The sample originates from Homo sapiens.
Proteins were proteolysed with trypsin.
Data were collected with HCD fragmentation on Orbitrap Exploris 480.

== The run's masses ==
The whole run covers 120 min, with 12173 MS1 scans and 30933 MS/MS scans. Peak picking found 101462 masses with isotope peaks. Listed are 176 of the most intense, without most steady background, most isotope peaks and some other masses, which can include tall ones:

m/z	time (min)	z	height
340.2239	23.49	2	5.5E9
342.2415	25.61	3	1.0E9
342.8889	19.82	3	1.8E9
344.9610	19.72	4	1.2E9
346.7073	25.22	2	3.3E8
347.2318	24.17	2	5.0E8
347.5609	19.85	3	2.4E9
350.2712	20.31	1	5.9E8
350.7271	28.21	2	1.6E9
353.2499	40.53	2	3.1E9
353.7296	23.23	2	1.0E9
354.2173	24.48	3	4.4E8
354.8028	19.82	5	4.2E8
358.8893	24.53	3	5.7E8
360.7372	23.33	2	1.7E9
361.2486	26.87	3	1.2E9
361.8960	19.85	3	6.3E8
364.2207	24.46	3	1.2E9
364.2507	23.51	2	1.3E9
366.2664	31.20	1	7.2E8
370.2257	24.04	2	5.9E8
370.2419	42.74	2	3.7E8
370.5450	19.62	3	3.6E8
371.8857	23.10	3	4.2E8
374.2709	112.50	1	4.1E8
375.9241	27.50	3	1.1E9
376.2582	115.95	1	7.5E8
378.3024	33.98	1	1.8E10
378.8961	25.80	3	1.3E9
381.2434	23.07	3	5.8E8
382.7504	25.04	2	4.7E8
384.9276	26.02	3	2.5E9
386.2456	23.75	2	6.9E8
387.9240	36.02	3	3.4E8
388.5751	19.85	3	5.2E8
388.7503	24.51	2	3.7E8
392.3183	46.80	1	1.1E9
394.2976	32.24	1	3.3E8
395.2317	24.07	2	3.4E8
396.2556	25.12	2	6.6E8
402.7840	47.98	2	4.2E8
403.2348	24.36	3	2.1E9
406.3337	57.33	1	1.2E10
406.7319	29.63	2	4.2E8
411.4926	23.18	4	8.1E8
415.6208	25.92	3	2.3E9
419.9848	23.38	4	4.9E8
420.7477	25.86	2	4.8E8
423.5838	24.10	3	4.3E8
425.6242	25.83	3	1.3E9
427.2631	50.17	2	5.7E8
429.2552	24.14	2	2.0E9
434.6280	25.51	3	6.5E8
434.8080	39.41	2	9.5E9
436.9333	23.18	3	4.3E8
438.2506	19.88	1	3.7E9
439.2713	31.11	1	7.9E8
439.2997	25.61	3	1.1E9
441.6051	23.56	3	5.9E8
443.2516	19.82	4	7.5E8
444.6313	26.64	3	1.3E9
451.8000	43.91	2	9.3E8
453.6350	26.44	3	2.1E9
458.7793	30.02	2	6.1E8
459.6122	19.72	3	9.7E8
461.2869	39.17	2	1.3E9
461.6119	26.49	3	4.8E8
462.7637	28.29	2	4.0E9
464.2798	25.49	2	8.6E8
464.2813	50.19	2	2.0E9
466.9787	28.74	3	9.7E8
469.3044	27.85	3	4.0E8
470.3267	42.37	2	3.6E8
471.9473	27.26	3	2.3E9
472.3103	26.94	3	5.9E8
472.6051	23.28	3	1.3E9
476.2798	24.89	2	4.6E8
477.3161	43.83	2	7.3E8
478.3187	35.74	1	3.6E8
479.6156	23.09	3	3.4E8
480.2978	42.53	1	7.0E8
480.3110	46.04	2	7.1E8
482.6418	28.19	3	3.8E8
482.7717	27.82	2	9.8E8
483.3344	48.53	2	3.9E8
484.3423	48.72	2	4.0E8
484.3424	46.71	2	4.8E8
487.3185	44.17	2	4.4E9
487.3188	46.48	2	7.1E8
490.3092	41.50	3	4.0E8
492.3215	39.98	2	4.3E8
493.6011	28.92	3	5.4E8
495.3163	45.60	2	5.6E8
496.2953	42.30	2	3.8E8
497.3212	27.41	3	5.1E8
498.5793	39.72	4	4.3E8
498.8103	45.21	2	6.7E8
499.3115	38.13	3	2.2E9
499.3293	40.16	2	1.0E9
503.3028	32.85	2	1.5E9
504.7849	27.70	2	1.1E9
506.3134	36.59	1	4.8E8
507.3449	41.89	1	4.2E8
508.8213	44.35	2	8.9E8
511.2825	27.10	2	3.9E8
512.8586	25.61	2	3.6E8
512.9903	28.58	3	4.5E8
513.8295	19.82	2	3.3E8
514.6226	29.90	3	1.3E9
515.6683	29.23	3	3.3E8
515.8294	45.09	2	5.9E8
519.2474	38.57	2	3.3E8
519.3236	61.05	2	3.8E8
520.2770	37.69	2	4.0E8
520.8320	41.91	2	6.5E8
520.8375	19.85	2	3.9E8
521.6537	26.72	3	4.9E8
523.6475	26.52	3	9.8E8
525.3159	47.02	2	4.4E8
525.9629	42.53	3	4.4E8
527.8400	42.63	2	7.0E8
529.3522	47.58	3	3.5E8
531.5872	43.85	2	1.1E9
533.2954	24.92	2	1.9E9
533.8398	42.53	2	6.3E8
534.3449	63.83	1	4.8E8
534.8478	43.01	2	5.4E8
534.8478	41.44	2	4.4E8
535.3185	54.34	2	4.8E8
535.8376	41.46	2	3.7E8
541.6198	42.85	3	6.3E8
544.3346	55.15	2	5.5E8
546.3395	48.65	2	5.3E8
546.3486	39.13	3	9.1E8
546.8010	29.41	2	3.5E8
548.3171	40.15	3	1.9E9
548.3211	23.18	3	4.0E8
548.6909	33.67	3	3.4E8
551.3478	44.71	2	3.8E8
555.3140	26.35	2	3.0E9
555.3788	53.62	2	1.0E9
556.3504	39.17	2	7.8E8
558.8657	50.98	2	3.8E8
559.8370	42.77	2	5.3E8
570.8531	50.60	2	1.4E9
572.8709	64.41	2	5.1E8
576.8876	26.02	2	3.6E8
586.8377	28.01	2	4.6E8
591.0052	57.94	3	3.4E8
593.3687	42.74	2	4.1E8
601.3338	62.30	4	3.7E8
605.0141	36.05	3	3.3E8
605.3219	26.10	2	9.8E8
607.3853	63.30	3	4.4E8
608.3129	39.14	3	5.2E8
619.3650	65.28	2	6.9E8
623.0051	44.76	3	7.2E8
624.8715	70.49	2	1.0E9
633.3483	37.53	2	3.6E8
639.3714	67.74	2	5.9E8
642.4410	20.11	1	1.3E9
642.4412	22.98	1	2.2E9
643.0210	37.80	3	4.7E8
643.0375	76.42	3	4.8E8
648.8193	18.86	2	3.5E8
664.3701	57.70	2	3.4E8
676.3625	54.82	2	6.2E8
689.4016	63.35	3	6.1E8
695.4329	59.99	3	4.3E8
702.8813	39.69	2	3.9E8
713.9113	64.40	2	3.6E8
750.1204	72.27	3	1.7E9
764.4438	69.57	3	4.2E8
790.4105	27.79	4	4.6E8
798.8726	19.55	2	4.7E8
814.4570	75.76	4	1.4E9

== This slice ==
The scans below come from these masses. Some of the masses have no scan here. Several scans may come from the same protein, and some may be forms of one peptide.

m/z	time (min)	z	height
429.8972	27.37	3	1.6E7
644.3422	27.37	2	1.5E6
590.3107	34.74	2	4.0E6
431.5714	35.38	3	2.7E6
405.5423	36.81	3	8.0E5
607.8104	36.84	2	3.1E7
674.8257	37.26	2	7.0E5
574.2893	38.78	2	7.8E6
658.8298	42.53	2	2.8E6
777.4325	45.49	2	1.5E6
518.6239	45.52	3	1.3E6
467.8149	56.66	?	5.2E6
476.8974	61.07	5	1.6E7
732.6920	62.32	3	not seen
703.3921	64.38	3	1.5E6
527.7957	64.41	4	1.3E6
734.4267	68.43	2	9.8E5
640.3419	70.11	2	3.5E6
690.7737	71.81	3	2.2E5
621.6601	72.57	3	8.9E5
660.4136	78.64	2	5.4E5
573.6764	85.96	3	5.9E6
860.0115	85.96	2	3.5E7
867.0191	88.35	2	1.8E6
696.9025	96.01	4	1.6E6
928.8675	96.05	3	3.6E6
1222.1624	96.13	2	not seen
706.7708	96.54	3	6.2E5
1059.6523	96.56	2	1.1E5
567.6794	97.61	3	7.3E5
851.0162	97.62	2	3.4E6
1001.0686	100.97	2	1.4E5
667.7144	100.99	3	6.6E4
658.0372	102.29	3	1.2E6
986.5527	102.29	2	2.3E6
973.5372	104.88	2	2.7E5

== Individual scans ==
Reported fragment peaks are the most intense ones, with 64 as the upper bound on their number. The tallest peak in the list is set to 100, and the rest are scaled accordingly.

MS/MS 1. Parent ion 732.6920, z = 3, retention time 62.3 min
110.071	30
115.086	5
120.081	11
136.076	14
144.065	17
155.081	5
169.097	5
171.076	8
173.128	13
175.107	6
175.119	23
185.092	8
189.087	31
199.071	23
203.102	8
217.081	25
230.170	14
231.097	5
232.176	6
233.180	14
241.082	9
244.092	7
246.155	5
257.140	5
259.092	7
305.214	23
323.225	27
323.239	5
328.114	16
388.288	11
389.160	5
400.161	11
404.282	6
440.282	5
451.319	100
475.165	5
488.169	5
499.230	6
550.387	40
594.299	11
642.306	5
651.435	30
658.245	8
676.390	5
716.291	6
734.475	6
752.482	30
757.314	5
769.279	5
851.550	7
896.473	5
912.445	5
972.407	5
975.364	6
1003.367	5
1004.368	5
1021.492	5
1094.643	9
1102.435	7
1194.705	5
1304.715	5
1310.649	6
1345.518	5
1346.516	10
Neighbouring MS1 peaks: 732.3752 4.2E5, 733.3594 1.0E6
Plausible peptides:
1. DTEEEDFHVDQVTTVK(tmtpro) [0.99]
Source protein: Alpha-1-antitrypsin (SERPINA1, P01009)
Explained peaks:
Imm-H 110.071
Imm-F 120.081
int. TT-CO 175.107
int. TT-H2O 185.092
a2 189.087
b2-H2O 199.071
int. TT 203.102
b2 217.081
int. TE 231.097
int. EE-H2O 241.082
int. DQ 244.092
int. EE 259.092
intact tag 305.214
b3-H2O 328.114
int. DFH 400.161
y1 451.319
b4 475.165
int. DFHV 499.230
y2 550.387
y3 651.435
y4-H2O 734.475
y4 752.482
y5 851.550
a8 975.364
b8 1003.367
b8 13C 1004.368
y7 1094.643
b9 1102.435
b11 1345.518

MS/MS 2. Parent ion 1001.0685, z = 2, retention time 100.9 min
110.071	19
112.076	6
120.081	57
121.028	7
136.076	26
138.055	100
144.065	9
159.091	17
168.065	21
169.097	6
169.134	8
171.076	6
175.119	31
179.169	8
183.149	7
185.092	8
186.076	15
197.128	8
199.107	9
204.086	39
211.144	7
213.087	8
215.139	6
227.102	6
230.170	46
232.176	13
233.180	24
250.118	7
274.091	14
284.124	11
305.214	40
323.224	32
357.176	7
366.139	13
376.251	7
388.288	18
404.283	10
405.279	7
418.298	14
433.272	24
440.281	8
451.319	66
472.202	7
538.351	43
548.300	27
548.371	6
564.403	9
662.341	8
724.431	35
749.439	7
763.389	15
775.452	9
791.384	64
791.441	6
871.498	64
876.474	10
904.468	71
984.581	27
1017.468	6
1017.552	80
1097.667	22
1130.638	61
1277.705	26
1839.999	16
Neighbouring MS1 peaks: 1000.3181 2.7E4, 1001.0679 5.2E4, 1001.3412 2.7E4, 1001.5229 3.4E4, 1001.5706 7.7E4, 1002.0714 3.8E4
Plausible peptides:
1. (tmtpro)-QDNEILIFWSK(tmtpro) [0.99]
Source protein: C-reactive protein (CRP, P02741)
Explained peaks:
Imm-F 120.081
Imm-W 159.091
intact tag 305.214
int. NEI 357.176
a1 405.279
b1 433.272
y1 451.319
int. DNEI 472.202
y2 538.351
b2 548.300
b3 662.341
y3 724.431
a4 763.389
b4 791.384
y4 871.498
a5 876.474
b5 904.468
y5 984.581
b6 1017.552
y6 1097.667
b7 1130.638
b8 1277.705

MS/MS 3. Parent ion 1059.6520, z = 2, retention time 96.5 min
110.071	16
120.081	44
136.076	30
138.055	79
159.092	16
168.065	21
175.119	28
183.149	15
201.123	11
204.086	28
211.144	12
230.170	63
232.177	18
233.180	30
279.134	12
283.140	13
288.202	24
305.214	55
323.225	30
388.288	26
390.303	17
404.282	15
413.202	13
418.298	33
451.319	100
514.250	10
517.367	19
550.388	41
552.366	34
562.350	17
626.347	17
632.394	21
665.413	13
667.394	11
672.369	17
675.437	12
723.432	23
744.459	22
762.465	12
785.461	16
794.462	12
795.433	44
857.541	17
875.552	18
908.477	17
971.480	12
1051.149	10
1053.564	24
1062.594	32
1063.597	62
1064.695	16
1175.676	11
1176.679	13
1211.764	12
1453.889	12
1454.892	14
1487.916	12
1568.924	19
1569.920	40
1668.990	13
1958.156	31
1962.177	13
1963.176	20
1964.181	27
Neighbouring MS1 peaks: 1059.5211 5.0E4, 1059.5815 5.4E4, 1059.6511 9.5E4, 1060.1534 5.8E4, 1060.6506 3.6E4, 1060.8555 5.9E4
Plausible peptides:
1. (tmtpro)-LVDK(tmtpro)FLEDVK(tmtpro) [0.99]
Source protein: Alpha-1-antitrypsin (SERPINA1, P01009)
Explained peaks:
Imm-F 120.081
intact tag 305.214
a1 390.303
b1 418.298
y1 451.319
b2 517.367
y2 550.388
b3 632.394
y3 665.413
y4 794.462
precursor-NH3 2+ 1051.149
b4 1064.695
b5 1211.764
b7 1453.889
b7 13C 1454.892
b8 1568.924

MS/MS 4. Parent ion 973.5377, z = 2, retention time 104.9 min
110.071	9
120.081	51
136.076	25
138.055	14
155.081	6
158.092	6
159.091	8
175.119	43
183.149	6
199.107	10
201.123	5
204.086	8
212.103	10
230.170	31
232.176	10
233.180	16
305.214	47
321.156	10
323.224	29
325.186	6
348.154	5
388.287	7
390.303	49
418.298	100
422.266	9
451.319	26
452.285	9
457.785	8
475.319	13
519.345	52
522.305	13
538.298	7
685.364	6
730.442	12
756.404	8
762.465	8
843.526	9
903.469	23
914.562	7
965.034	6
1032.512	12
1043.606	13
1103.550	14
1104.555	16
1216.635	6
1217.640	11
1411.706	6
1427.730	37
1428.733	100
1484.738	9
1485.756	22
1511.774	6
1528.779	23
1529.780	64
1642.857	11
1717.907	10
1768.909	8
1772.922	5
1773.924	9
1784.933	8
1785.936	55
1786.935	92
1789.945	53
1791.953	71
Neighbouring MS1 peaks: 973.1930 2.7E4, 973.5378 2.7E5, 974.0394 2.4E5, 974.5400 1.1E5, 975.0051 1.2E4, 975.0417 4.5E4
Plausible peptides:
1. (tmtpro)-ITPNLAEFAFSLYR [0.99]
Source protein: Alpha-1-antitrypsin (SERPINA1, P01009)
Explained peaks:
Imm-F 120.081
Imm-Y 136.076
y1-NH3 158.092
y1 175.119
intact tag 305.214
y2-NH3 321.156
int. PNL 325.186
int. AEF 348.154
a1 390.303
b1 418.298
b2 519.345
y4 538.298
y5 685.364
b4 730.442
y6 756.404
b5 843.526
y7 903.469
b6 914.562
y8 1032.512
b7 1043.606
y9 1103.550
y9 13C 1104.555
y10 1216.635
y12 1427.730
y13 1528.779

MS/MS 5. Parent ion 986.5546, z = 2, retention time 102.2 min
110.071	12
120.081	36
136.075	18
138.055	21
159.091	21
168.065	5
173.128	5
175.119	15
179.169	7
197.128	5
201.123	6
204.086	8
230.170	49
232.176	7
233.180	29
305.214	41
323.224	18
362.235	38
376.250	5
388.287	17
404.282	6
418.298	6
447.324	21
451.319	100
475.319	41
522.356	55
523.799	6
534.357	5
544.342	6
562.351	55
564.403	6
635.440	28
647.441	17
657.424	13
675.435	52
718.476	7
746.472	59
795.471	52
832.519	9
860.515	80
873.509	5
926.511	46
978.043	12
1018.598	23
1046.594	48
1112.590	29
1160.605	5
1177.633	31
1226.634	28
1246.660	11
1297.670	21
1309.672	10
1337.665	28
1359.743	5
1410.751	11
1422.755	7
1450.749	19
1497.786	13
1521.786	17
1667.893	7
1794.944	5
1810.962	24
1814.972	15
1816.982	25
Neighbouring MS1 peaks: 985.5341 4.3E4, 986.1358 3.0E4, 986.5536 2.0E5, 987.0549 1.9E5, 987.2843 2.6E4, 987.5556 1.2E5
Plausible peptides:
1. (tmtpro)-GISLANWMC(cam)LAK(tmtpro) [0.99]
Source protein: Lysozyme C (LYZ, P61626)
Explained peaks:
Imm-W 159.091
int. IS-CO 173.128
int. IS 201.123
intact tag 305.214
b1 362.235
a2 447.324
y1 451.319
b2 475.319
y2 522.356
a3 534.357
b3-H2O 544.342
b3 562.351
y3 635.440
a4 647.441
b4-H2O 657.424
b4 675.435
a5 718.476
b5 746.472
y4 795.471
a6 832.519
b6 860.515
y5 926.511
precursor-NH3 2+ 978.043
a7 1018.598
b7 1046.594
y6 1112.590
b8-NH3 1160.605
b8 1177.633
y7 1226.634
y8 1297.670
a9 1309.672
b9 1337.665
y9 1410.751
a10 1422.755
b10 1450.749
y10 1497.786
b11 1521.786

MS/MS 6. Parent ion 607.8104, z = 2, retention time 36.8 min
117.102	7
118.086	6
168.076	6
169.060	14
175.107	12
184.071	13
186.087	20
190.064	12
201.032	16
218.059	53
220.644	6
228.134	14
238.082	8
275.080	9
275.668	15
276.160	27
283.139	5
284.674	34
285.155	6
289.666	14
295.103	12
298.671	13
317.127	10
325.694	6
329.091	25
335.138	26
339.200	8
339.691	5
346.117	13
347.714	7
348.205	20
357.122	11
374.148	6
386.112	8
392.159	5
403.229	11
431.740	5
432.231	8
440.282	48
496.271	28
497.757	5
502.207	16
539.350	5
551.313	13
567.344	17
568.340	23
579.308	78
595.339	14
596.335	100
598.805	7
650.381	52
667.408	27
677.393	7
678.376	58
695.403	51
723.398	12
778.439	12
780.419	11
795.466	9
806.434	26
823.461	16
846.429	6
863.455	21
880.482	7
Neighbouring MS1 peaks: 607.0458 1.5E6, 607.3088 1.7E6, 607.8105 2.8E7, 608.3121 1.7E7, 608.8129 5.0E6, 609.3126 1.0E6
Plausible peptides:
1. (tmtpro)-QYVQGC(cam)GV [0.99]
Source protein: Lysozyme C (LYZ, P61626)
Explained peaks:
y1 118.086
y2 175.107
int. QG 186.087
int. GC(cam)-CO 190.064
int. GC(cam) 218.059
int. VQ 228.134
int. GC(cam)G 275.080
int. VQG 285.155
y3-H2O 317.127
y3 335.138
int. QGC(cam) 346.117
y4-H2O 374.148
y4 392.159
a2 568.340
b2-NH3 579.308
b2 596.335
precursor-H2O 2+ 598.805
a3 667.408
b3-H2O 677.393
b3-NH3 678.376
b3 695.403
a4 795.466
b4-NH3 806.434
b4 823.461
b5-NH3 863.455
b5 880.482

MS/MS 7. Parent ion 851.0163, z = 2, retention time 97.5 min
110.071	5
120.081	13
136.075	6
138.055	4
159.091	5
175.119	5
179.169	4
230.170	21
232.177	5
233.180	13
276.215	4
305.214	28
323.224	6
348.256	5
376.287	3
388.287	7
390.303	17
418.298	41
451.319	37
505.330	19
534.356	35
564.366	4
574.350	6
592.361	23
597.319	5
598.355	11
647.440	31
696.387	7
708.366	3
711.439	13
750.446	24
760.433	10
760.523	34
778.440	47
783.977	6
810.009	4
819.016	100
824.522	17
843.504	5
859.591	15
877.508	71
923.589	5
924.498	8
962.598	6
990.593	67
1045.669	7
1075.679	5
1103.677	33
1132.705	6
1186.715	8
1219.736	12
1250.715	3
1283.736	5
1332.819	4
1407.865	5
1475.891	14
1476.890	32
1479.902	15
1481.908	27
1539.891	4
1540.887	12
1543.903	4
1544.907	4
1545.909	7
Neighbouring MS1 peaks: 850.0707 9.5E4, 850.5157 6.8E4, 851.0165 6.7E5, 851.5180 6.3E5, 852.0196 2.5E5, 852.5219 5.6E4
Plausible peptides:
1. (tmtpro)-LSSWVLLM(ox)K(tmtpro) [0.99]
Source protein: Alpha-1-antitrypsin (SERPINA1, P01009)
Explained peaks:
Imm-W 159.091
intact tag 305.214
a1 390.303
b1 418.298
y1 451.319
b2 505.330
y2-CH4SO 534.356
a3 564.366
b3-H2O 574.350
b3 592.361
y2 598.355
y3-CH4SO 647.440
y3 711.439
a4 750.446
b4-H2O 760.433
y4-CH4SO 760.523
b4 778.440
precursor-CH4SO 2+ 819.016
y4 824.522
y5-CH4SO 859.591
b5 877.508
y5 923.589
a6 962.598
b6 990.593
y6-CH4SO 1045.669
a7 1075.679
b7 1103.677
y7-CH4SO 1132.705
b8-CH4SO 1186.715
y8-CH4SO 1219.736
b8 1250.715
y8 1283.736

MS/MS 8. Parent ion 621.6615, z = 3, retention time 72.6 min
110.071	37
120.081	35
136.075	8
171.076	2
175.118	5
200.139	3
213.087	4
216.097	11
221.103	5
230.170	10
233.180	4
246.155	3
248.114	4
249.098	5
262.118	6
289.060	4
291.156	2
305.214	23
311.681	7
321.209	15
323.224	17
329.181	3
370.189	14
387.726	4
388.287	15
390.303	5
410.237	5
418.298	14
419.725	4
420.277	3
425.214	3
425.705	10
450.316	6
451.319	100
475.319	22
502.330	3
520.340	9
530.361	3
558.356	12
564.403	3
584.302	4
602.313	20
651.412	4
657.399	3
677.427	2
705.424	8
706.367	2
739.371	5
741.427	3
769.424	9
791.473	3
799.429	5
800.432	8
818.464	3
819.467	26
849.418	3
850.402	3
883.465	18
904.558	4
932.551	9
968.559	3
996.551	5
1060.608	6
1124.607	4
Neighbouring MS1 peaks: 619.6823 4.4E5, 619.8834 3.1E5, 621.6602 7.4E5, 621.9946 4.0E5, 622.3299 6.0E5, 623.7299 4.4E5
Plausible peptides:
1. (tmtpro)-LGM(ox)FNIQHC(triox)K(tmtpro) [0.90]
Source protein: Alpha-1-antitrypsin (SERPINA1, P01009)
Explained peaks:
Imm-H 110.071
Imm-F 120.081
int. FN 262.118
int. HC(triox) 289.060
intact tag 305.214
y3 2+ 370.189
a1 390.303
b1 418.298
y4-NH3 2+ 425.705
y1 451.319
b2 475.319
b3-CH4SO 558.356
y2-H2O 584.302
y2 602.313
b4-CH4SO 705.424
y3 739.371
a4 741.427
b4 769.424
b5-CH4SO 819.467
y4-H2O 849.418
y4-NH3 850.402
b5 883.465
b6-CH4SO 932.551
a6 968.559
b6 996.551
b7-CH4SO 1060.608
b7 1124.607

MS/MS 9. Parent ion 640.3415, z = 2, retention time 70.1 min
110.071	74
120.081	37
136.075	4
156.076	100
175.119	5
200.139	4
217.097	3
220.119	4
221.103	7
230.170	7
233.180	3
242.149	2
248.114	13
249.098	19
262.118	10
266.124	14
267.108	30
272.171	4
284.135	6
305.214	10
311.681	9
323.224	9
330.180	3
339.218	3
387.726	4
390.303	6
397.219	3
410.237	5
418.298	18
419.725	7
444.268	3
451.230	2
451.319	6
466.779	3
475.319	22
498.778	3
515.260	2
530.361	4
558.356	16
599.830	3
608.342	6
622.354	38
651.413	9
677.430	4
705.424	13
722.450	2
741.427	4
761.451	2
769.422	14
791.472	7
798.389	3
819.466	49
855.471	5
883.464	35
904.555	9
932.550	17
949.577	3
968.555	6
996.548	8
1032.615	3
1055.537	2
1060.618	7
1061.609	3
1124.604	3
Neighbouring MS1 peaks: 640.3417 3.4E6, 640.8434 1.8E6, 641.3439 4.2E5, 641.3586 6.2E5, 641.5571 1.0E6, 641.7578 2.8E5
Against scan 8, this peptide measures about 583.29 Da lighter. Recurring here: that scan's b1, b2, b4, b5, b6 and b7. Moved by the same mass: that scan's y3 to 156.076 (y1 here).
Plausible peptides:
1. (tmtpro)-LGM(ox)FNIQH [0.99]
Source protein: Alpha-1-antitrypsin (SERPINA1, P01009)
Explained peaks:
Imm-H 110.071
Imm-F 120.081
y1 156.076
int. IQ 242.149
int. FN 262.118
y2-H2O 266.124
y2-NH3 267.108
y2 284.135
intact tag 305.214
a1 390.303
y3 397.219
b1 418.298
b2 475.319
b3-CH4SO 558.356
precursor-CH4SO 2+ 608.342
b3 622.354
b4-CH4SO 705.424
a4 741.427
b4 769.422
y7-CH4SO 798.389
b5-CH4SO 819.466
a5 855.471
b5 883.464
b6-CH4SO 932.550
a6 968.555
b6 996.548
b7 1124.604

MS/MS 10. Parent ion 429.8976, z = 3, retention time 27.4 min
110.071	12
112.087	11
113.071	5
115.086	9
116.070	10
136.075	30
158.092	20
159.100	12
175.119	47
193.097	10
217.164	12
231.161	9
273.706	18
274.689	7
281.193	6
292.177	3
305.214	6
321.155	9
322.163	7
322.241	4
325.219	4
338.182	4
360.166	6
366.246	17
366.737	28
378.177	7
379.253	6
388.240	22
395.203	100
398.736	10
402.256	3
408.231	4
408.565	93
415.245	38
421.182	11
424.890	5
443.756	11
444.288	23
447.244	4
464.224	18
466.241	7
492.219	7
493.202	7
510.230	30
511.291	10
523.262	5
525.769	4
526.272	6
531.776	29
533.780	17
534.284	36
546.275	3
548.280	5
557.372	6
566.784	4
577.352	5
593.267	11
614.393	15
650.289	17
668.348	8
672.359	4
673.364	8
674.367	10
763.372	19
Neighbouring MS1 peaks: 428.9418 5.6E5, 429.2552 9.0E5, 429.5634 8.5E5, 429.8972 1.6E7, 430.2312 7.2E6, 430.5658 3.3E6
Plausible peptides:
1. (tmtpro)-RLGM(ox)DGYR [0.99]
Source protein: Lysozyme C (LYZ, P61626)
Explained peaks:
Imm-R-NH3 112.087
Imm-Y 136.075
y1-NH3 158.092
y1 175.119
b1 2+ 231.161
intact tag 305.214
y2-NH3 321.155
y2 338.182
y3-NH3 378.177
y3 395.203
precursor-CH4SO 3+ 408.565
b5 2+ 447.244
y4-H2O 492.219
y4-NH3 493.202
y4 510.230
b7-H2O 2+ 548.280
b2-NH3 557.372
y5-CH4SO 593.267
b3-NH3 614.393
y6-CH4SO 650.289
y7-CH4SO 763.372

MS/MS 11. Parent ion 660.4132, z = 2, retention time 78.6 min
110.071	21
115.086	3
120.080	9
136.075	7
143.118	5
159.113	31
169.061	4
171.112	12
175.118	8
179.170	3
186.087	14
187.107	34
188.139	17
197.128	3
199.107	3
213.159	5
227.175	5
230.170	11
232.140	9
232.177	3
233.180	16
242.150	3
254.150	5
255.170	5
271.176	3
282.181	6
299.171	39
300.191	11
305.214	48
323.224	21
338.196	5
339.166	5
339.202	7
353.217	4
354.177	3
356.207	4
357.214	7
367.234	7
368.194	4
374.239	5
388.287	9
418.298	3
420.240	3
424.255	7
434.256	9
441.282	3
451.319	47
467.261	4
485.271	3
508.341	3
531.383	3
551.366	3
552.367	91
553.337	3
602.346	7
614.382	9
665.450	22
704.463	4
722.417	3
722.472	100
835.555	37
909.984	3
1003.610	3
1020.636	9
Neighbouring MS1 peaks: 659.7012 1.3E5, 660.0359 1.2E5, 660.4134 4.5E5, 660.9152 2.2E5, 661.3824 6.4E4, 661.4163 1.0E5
Plausible peptides:
1. SVLGQLGITK(tmtpro) [0.99]
Source protein: Alpha-1-antitrypsin (SERPINA1, P01009)
Explained peaks:
int. LG-CO 143.118
a2 159.113
int. LG 171.112
int. GQ 186.087
b2 187.107
int. VL 213.159
int. QL 242.150
b3-H2O 282.181
int. LGQ 299.171
b3 300.191
intact tag 305.214
b4-H2O 339.202
b4 357.214
y1 451.319
b5-H2O 467.261
b5 485.271
y2 552.367
y3 665.450
y4-H2O 704.463
y4 722.472
y5 835.555
y7-NH3 1003.610
y7 1020.636

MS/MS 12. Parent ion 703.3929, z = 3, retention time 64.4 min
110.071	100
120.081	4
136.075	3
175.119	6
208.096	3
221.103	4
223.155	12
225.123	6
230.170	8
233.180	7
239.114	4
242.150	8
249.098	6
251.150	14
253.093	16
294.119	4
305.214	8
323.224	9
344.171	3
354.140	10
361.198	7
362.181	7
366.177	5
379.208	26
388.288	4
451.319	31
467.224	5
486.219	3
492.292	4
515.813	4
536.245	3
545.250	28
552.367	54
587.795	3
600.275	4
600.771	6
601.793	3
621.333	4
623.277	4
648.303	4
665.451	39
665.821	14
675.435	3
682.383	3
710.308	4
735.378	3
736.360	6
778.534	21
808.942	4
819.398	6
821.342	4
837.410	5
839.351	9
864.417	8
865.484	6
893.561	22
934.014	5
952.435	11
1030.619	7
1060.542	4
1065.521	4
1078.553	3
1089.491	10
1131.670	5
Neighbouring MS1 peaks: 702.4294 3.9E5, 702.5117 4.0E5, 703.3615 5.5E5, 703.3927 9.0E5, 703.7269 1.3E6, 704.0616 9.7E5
Plausible peptides:
1. LQHLENELTHDIITK(tmtpro) [0.99]
Source protein: Alpha-1-antitrypsin (SERPINA1, P01009)
Explained peaks:
Imm-H 110.071
int. TH-H2O 221.103
int. HL-CO 223.155
b2-NH3 225.123
int. TH 239.114
b2 242.150
int. HL 251.150
int. HD 253.093
intact tag 305.214
int. THD 354.140
b3-H2O 361.198
b3-NH3 362.181
int. HDI 366.177
b3 379.208
y1 451.319
int. LTHD 467.224
int. LENE 486.219
b4 492.292
y6 2+ 515.813
y2 552.367
b5 621.333
y3 665.451
b11 2+ 665.821
b6 735.378
y4 778.534
y11 2+ 808.942
b7 864.417
y12 2+ 865.484
y5 893.561
y13 2+ 934.014
y6 1030.619
b9-H2O 1060.542
b9 1078.553
y7 1131.670

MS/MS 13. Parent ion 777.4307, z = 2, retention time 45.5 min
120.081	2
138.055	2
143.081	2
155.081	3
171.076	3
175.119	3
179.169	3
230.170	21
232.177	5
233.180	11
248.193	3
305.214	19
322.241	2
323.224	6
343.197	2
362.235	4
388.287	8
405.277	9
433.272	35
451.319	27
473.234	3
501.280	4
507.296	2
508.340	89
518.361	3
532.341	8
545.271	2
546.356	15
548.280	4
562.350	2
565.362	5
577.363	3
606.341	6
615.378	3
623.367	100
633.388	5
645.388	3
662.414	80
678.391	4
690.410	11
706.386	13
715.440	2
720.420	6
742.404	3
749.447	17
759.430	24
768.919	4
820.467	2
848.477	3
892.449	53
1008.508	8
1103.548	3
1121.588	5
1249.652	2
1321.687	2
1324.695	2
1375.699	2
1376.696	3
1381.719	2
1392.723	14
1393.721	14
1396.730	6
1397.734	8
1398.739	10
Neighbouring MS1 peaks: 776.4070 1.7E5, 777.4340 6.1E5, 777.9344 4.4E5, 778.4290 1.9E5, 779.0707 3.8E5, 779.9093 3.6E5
Plausible peptides:
1. (tmtpro)-QIC(cam)ADPNK(tmtpro) [0.98]
Source protein: C-C motif chemokine 18 (CCL18, P55774)
Explained peaks:
intact tag 305.214
a1 405.277
b1 433.272
y1 451.319
a2 518.361
b2 546.356
y2 565.362
y3-NH3 645.388
y3 662.414
a3 678.391
b3 706.386
y4-H2O 759.430
precursor-NH3 2+ 768.919
y5 848.477
b5 892.449
y6 1008.508
b7 1103.548
y7 1121.588

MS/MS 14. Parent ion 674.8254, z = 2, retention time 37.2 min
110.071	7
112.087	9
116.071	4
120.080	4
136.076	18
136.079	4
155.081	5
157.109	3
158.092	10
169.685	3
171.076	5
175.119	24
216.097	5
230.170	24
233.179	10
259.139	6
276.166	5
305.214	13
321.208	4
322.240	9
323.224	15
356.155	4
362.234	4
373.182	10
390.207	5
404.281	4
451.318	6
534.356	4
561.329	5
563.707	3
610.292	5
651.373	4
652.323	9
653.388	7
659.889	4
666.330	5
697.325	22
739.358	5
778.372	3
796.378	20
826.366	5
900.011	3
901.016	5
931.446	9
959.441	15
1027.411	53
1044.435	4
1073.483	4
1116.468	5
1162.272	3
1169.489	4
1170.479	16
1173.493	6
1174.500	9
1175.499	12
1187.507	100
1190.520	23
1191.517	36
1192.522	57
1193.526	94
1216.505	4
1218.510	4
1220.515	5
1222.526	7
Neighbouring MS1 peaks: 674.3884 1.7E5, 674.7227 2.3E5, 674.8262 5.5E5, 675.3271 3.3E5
Plausible peptides:
1. (tmtpro)-W(diox)ESGYNTR [0.90]
Source protein: Lysozyme C (LYZ, P61626)
Explained peaks:
Imm-R-NH3 112.087
Imm-Y 136.076
y1-H2O 157.109
y1-NH3 158.092
y1 175.119
y2-NH3 259.139
y2 276.166
intact tag 305.214
y3-NH3 373.182
y3 390.207
y5 610.292
b2 652.323
y6 697.325
b3 739.358
b4-H2O 778.372
b4 796.378
y7 826.366
a5 931.446
b5 959.441
b6 1073.483

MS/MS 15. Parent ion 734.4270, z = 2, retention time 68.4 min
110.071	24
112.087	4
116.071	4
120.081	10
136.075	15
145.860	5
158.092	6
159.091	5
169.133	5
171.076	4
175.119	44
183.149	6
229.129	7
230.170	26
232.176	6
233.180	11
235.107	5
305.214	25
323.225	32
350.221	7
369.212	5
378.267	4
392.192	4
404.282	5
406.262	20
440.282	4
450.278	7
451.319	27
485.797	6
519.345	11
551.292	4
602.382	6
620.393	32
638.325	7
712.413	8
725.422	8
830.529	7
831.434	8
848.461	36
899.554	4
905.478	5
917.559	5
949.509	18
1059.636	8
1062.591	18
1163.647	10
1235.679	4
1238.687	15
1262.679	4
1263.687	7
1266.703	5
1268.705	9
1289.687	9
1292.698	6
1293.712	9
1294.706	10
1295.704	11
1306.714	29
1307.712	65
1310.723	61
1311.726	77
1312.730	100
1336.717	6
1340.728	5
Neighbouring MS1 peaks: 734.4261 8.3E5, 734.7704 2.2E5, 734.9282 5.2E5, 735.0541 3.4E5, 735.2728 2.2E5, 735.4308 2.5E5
Plausible peptides:
1. (tmtpro)-TLTPISAAYAR [0.99]
Source protein: Bifunctional purine biosynthesis protein ATIC (ATIC, P31939)
Explained peaks:
Imm-R-NH3 112.087
Imm-Y 136.075
y1-NH3 158.092
y1 175.119
y2-NH3 229.129
intact tag 305.214
int. PISA 369.212
a1 378.267
y3-NH3 392.192
b1 406.262
b2 519.345
y5 551.292
b3-H2O 602.382
b3 620.393
y6 638.325
precursor-H2O 2+ 725.422
b5 830.529
y8-NH3 831.434
y8 848.461
b6-H2O 899.554
b6 917.559
y9 949.509
b8 1059.636
y10 1062.591

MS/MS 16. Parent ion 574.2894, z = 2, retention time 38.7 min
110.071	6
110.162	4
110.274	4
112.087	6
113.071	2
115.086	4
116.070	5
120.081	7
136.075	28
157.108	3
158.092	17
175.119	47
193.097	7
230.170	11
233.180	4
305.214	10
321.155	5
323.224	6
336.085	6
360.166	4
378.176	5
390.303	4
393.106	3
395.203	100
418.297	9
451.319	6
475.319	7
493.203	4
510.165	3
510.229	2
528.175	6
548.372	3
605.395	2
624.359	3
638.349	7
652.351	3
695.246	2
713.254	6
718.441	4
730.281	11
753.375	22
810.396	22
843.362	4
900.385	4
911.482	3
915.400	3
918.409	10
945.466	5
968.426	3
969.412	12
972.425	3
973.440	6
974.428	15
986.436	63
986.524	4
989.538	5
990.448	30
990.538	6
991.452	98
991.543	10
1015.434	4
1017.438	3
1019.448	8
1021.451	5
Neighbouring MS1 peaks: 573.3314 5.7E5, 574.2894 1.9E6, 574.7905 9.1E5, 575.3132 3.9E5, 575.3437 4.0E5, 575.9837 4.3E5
Relative to scan 10, the neutral mass is about 140.11 Da lighter. Shared peaks include that scan's y1, y3 and y4.
Plausible peptides:
1. (tmtpro)-LGM(diox)DGYR [0.90]
Source protein: Lysozyme C (LYZ, P61626)
Explained peaks:
Imm-R-NH3 112.087
Imm-Y 136.075
y1-H2O 157.108
y1-NH3 158.092
y1 175.119
intact tag 305.214
y2-NH3 321.155
int. GM(diox)D 336.085
y3-NH3 378.176
a1 390.303
int. GM(diox)DG 393.106
y3 395.203
b1 418.297
b2 475.319
y4-NH3 493.203
y4 510.229
b3 638.349
y6-NH3 713.254
y6 730.281
b4 753.375
b5 810.396

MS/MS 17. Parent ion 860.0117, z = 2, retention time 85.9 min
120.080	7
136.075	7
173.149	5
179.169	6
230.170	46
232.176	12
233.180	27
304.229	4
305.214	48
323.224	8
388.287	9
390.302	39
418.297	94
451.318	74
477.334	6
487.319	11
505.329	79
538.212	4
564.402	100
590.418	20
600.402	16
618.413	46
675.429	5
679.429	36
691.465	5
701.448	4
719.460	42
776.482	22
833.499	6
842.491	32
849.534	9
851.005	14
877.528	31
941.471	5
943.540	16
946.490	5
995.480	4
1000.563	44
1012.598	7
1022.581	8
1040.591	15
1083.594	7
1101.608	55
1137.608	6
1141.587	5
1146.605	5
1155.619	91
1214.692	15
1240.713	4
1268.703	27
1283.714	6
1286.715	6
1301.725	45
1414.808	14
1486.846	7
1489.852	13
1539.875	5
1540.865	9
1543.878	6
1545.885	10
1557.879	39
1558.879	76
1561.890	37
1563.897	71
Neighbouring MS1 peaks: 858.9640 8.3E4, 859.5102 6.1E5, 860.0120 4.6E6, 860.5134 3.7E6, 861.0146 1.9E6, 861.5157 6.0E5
Plausible peptides:
1. (tmtpro)-LSITGTYDLK(tmtpro) [0.99]
Source protein: Alpha-1-antitrypsin (SERPINA1, P01009)
Explained peaks:
Imm-Y 136.075
intact tag 305.214
a1 390.302
b1 418.297
y1 451.318
a2 477.334
b2-H2O 487.319
b2 505.329
y2 564.402
a3 590.418
b3-H2O 600.402
b3 618.413
y3 679.429
a4 691.465
b4-H2O 701.448
b4 719.460
b5 776.482
y4 842.491
a6 849.534
precursor-H2O 2+ 851.005
b6 877.528
y5 943.540
y6 1000.563
a7 1012.598
b7-H2O 1022.581
b7 1040.591
y7-H2O 1083.594
y7 1101.608
b8-H2O 1137.608
b8 1155.619
y8 1214.692
a9 1240.713
b9 1268.703
y9-H2O 1283.714
y9 1301.725

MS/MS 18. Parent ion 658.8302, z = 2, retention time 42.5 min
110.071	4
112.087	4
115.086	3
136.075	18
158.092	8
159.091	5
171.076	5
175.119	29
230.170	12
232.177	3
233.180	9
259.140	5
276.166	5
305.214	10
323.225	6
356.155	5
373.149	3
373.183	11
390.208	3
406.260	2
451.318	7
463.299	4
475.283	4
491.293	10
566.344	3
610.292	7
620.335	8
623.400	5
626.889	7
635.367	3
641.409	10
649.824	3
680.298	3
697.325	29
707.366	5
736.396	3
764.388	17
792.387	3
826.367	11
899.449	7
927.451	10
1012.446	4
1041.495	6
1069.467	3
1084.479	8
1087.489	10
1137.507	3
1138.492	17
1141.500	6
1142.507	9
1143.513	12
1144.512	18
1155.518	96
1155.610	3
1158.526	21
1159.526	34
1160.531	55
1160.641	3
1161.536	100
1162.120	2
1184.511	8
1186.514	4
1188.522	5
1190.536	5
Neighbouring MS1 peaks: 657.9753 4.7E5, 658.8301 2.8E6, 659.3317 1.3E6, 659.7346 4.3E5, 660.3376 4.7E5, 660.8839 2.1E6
Relative to scan 14, this peptide measures about 31.99 Da lighter. Recurring here: that scan's y1, y2, y3, y5, y6 and y7. Moved by the same mass: scan 14's b2 to 620.335, b3 to 707.366, b4 to 764.388, b5 to 927.451, b6 to 1041.495.
Plausible peptides:
1. (tmtpro)-WESGYNTR [0.99]
Source protein: Lysozyme C (LYZ, P61626)
Explained peaks:
Imm-R-NH3 112.087
Imm-Y 136.075
y1-NH3 158.092
Imm-W 159.091
y1 175.119
y2-NH3 259.140
y2 276.166
intact tag 305.214
y3-NH3 373.183
y3 390.208
a1 463.299
b1 491.293
y5 610.292
b2 620.335
precursor-H2O 2+ 649.824
y6-NH3 680.298
y6 697.325
b3 707.366
a4 736.396
b4 764.388
y7 826.367
b5 927.451
b6 1041.495

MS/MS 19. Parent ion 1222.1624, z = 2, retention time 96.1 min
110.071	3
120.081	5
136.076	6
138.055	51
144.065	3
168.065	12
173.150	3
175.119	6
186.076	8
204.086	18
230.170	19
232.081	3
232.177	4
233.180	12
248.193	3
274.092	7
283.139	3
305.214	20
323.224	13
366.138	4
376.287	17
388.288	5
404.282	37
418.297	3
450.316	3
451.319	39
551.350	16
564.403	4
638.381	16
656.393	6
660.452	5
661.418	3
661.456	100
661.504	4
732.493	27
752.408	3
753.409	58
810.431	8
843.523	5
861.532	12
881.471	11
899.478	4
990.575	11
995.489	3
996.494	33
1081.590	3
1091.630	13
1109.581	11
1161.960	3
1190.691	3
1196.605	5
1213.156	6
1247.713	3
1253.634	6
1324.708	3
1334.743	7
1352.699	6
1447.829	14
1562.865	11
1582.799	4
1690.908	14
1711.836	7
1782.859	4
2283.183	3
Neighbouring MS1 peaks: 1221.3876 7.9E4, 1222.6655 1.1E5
Plausible peptides:
1. (tmtpro)-VFSN(deam)GADLSGVTEEAPLK(tmtpro) [0.99]
Source protein: Alpha-1-antitrypsin (SERPINA1, P01009)
Explained peaks:
Imm-F 120.081
intact tag 305.214
a1 376.287
b1 404.282
y1 451.319
b2 551.350
y2 564.403
b3 638.381
y3 661.456
y4 732.493
b4 753.409
b5 810.431
y5-H2O 843.523
y5 861.532
b6 881.471
y6 990.575
b7 996.494
y7 1091.630
b8 1109.581
y8 1190.691
b9 1196.605
precursor-H2O 2+ 1213.156
y9 1247.713
b10 1253.634
a11 1324.708
y10 1334.743
b11 1352.699
y11 1447.829
y12 1562.865
b13 1582.799
y14 1690.908
b14 1711.836
b15 1782.859

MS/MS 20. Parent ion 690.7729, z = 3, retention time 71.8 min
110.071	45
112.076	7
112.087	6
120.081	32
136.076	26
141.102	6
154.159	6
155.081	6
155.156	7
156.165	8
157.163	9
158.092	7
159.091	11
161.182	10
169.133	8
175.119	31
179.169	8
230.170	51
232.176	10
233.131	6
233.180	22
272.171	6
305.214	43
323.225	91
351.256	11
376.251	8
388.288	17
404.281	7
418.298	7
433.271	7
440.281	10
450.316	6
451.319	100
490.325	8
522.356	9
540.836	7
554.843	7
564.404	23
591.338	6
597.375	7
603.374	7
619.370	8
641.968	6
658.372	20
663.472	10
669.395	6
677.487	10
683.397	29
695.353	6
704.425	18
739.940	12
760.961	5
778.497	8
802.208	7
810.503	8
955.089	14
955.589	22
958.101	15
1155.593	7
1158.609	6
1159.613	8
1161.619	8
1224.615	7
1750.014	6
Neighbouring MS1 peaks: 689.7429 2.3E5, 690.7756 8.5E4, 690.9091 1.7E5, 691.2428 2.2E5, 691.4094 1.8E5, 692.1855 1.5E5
Plausible peptides:
1. (tmtpro)-GTQGK(tmtpro)IVDLVK(tmtpro) [0.99]
Source protein: Alpha-1-antitrypsin (SERPINA1, P01009)
Explained peaks:
intact tag 305.214
y1 451.319
b5 2+ 540.836
b3 591.338
b6 2+ 597.375
y3 663.472
b8 2+ 704.425
b9 2+ 760.961
y4 778.497
b10 2+ 810.503

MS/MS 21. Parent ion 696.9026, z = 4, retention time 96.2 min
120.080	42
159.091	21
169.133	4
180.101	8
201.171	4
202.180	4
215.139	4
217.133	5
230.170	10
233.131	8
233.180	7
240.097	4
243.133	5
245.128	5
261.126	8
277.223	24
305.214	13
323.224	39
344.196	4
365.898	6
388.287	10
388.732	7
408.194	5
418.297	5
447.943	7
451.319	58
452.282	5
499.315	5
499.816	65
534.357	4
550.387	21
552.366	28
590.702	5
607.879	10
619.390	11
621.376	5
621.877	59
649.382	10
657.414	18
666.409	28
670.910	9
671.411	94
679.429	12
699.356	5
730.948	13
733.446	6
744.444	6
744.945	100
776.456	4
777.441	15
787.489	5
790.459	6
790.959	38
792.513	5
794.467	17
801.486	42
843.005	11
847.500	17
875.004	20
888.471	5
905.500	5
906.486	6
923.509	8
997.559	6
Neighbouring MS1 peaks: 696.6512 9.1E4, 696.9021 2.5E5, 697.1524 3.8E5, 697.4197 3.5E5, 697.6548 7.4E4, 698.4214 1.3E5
Plausible peptides:
1. (tmtpro)-FNK(tmtpro)PFVFLM(ox)IEQNTK(tmtpro) [0.99]
Source protein: Alpha-1-antitrypsin (SERPINA1, P01009)
Explained peaks:
Imm-F 120.080
int. IE-CO 215.139
int. PF-CO 217.133
int. LM(ox)-CO 233.131
int. IE 243.133
int. PF 245.128
int. LM(ox) 261.126
intact tag 305.214
int. PFV 344.196
y4-H2O 2+ 388.732
int. FLM(ox) 408.194
y1 451.319
b1 452.282
b3 2+ 499.816
y2-H2O 534.357
y2 552.366
b5 2+ 621.877
y3-NH3 649.382
y3 666.409
b6 2+ 671.411
b7 2+ 744.945
y4-H2O 776.456
y4-NH3 777.441
y4 794.467
b8 2+ 801.486
b9 2+ 875.004
y5-H2O 905.500
y5-NH3 906.486
y5 923.509

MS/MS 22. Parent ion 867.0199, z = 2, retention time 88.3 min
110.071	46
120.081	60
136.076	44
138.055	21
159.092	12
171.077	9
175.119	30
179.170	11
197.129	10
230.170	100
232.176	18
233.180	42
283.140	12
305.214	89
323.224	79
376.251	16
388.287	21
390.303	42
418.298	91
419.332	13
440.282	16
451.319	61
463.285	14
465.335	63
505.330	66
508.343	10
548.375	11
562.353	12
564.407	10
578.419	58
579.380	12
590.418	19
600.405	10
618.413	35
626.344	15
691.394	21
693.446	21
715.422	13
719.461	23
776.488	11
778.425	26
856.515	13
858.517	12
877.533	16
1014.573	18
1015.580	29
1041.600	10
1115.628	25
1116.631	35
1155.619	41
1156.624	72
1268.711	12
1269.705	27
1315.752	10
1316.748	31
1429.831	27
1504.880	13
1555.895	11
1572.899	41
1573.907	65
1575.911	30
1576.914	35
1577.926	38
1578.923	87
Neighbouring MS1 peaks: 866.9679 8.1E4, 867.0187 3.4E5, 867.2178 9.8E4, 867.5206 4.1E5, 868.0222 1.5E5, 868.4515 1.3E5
Plausible peptides: no peptide assigned

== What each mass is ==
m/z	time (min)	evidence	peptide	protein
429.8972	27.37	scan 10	(tmtpro)-RLGM(ox)DGYR	LYZ
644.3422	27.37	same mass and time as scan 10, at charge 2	(tmtpro)-RLGM(ox)DGYR	LYZ
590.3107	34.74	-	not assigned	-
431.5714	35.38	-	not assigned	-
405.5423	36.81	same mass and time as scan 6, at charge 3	(tmtpro)-QYVQGC(cam)GV	LYZ
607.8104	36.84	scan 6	(tmtpro)-QYVQGC(cam)GV	LYZ
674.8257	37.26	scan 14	(tmtpro)-W(diox)ESGYNTR	LYZ
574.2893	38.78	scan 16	(tmtpro)-LGM(diox)DGYR	LYZ
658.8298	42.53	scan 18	(tmtpro)-WESGYNTR	LYZ
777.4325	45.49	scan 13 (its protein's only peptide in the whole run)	(tmtpro)-QIC(cam)ADPNK(tmtpro)	CCL18 (rests on one peptide)
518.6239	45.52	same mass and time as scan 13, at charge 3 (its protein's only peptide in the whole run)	(tmtpro)-QIC(cam)ADPNK(tmtpro)	CCL18 (rests on one peptide)
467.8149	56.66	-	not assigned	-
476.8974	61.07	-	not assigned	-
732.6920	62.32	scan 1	DTEEEDFHVDQVTTVK(tmtpro)	SERPINA1
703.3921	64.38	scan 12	LQHLENELTHDIITK(tmtpro)	SERPINA1
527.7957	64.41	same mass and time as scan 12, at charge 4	LQHLENELTHDIITK(tmtpro)	SERPINA1
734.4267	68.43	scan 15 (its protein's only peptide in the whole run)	(tmtpro)-TLTPISAAYAR	ATIC (rests on one peptide)
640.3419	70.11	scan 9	(tmtpro)-LGM(ox)FNIQH	SERPINA1
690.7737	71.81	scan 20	(tmtpro)-GTQGK(tmtpro)IVDLVK(tmtpro)	SERPINA1
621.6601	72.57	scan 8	(tmtpro)-LGM(ox)FNIQHC(triox)K(tmtpro)	SERPINA1
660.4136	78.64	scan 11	SVLGQLGITK(tmtpro)	SERPINA1
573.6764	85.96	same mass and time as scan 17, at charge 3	(tmtpro)-LSITGTYDLK(tmtpro)	SERPINA1
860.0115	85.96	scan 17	(tmtpro)-LSITGTYDLK(tmtpro)	SERPINA1
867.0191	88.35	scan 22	not assigned	-
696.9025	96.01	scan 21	(tmtpro)-FNK(tmtpro)PFVFLM(ox)IEQNTK(tmtpro)	SERPINA1
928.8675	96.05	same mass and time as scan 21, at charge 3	(tmtpro)-FNK(tmtpro)PFVFLM(ox)IEQNTK(tmtpro)	SERPINA1
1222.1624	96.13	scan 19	(tmtpro)-VFSN(deam)GADLSGVTEEAPLK(tmtpro)	SERPINA1
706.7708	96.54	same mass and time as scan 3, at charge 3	(tmtpro)-LVDK(tmtpro)FLEDVK(tmtpro)	SERPINA1
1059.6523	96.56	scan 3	(tmtpro)-LVDK(tmtpro)FLEDVK(tmtpro)	SERPINA1
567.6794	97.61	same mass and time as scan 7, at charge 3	(tmtpro)-LSSWVLLM(ox)K(tmtpro)	SERPINA1
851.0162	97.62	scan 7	(tmtpro)-LSSWVLLM(ox)K(tmtpro)	SERPINA1
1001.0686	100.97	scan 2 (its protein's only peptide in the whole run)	(tmtpro)-QDNEILIFWSK(tmtpro)	CRP (rests on one peptide)
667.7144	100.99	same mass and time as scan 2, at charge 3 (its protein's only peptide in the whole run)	(tmtpro)-QDNEILIFWSK(tmtpro)	CRP (rests on one peptide)
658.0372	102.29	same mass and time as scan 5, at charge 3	(tmtpro)-GISLANWMC(cam)LAK(tmtpro)	LYZ
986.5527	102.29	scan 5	(tmtpro)-GISLANWMC(cam)LAK(tmtpro)	LYZ
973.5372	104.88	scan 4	(tmtpro)-ITPNLAEFAFSLYR	SERPINA1

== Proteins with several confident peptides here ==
- Scans 1, 3, 4, 7, 8, 9, 11, 12, 17, 19, 20 and 21: 12 peptides of Alpha-1-antitrypsin (SERPINA1, P01009). These scans cover residues 50-63, 150-159, 188-198, 226-241, 248-257, 259-267, 284-298, 315-352 and 390-404 of its 418 residues.
- Scans 5, 6, 10, 14, 16 and 18: 5 peptides of Lysozyme C (LYZ, P61626). These scans cover residues 32-59 and 141-148 of its 148 residues.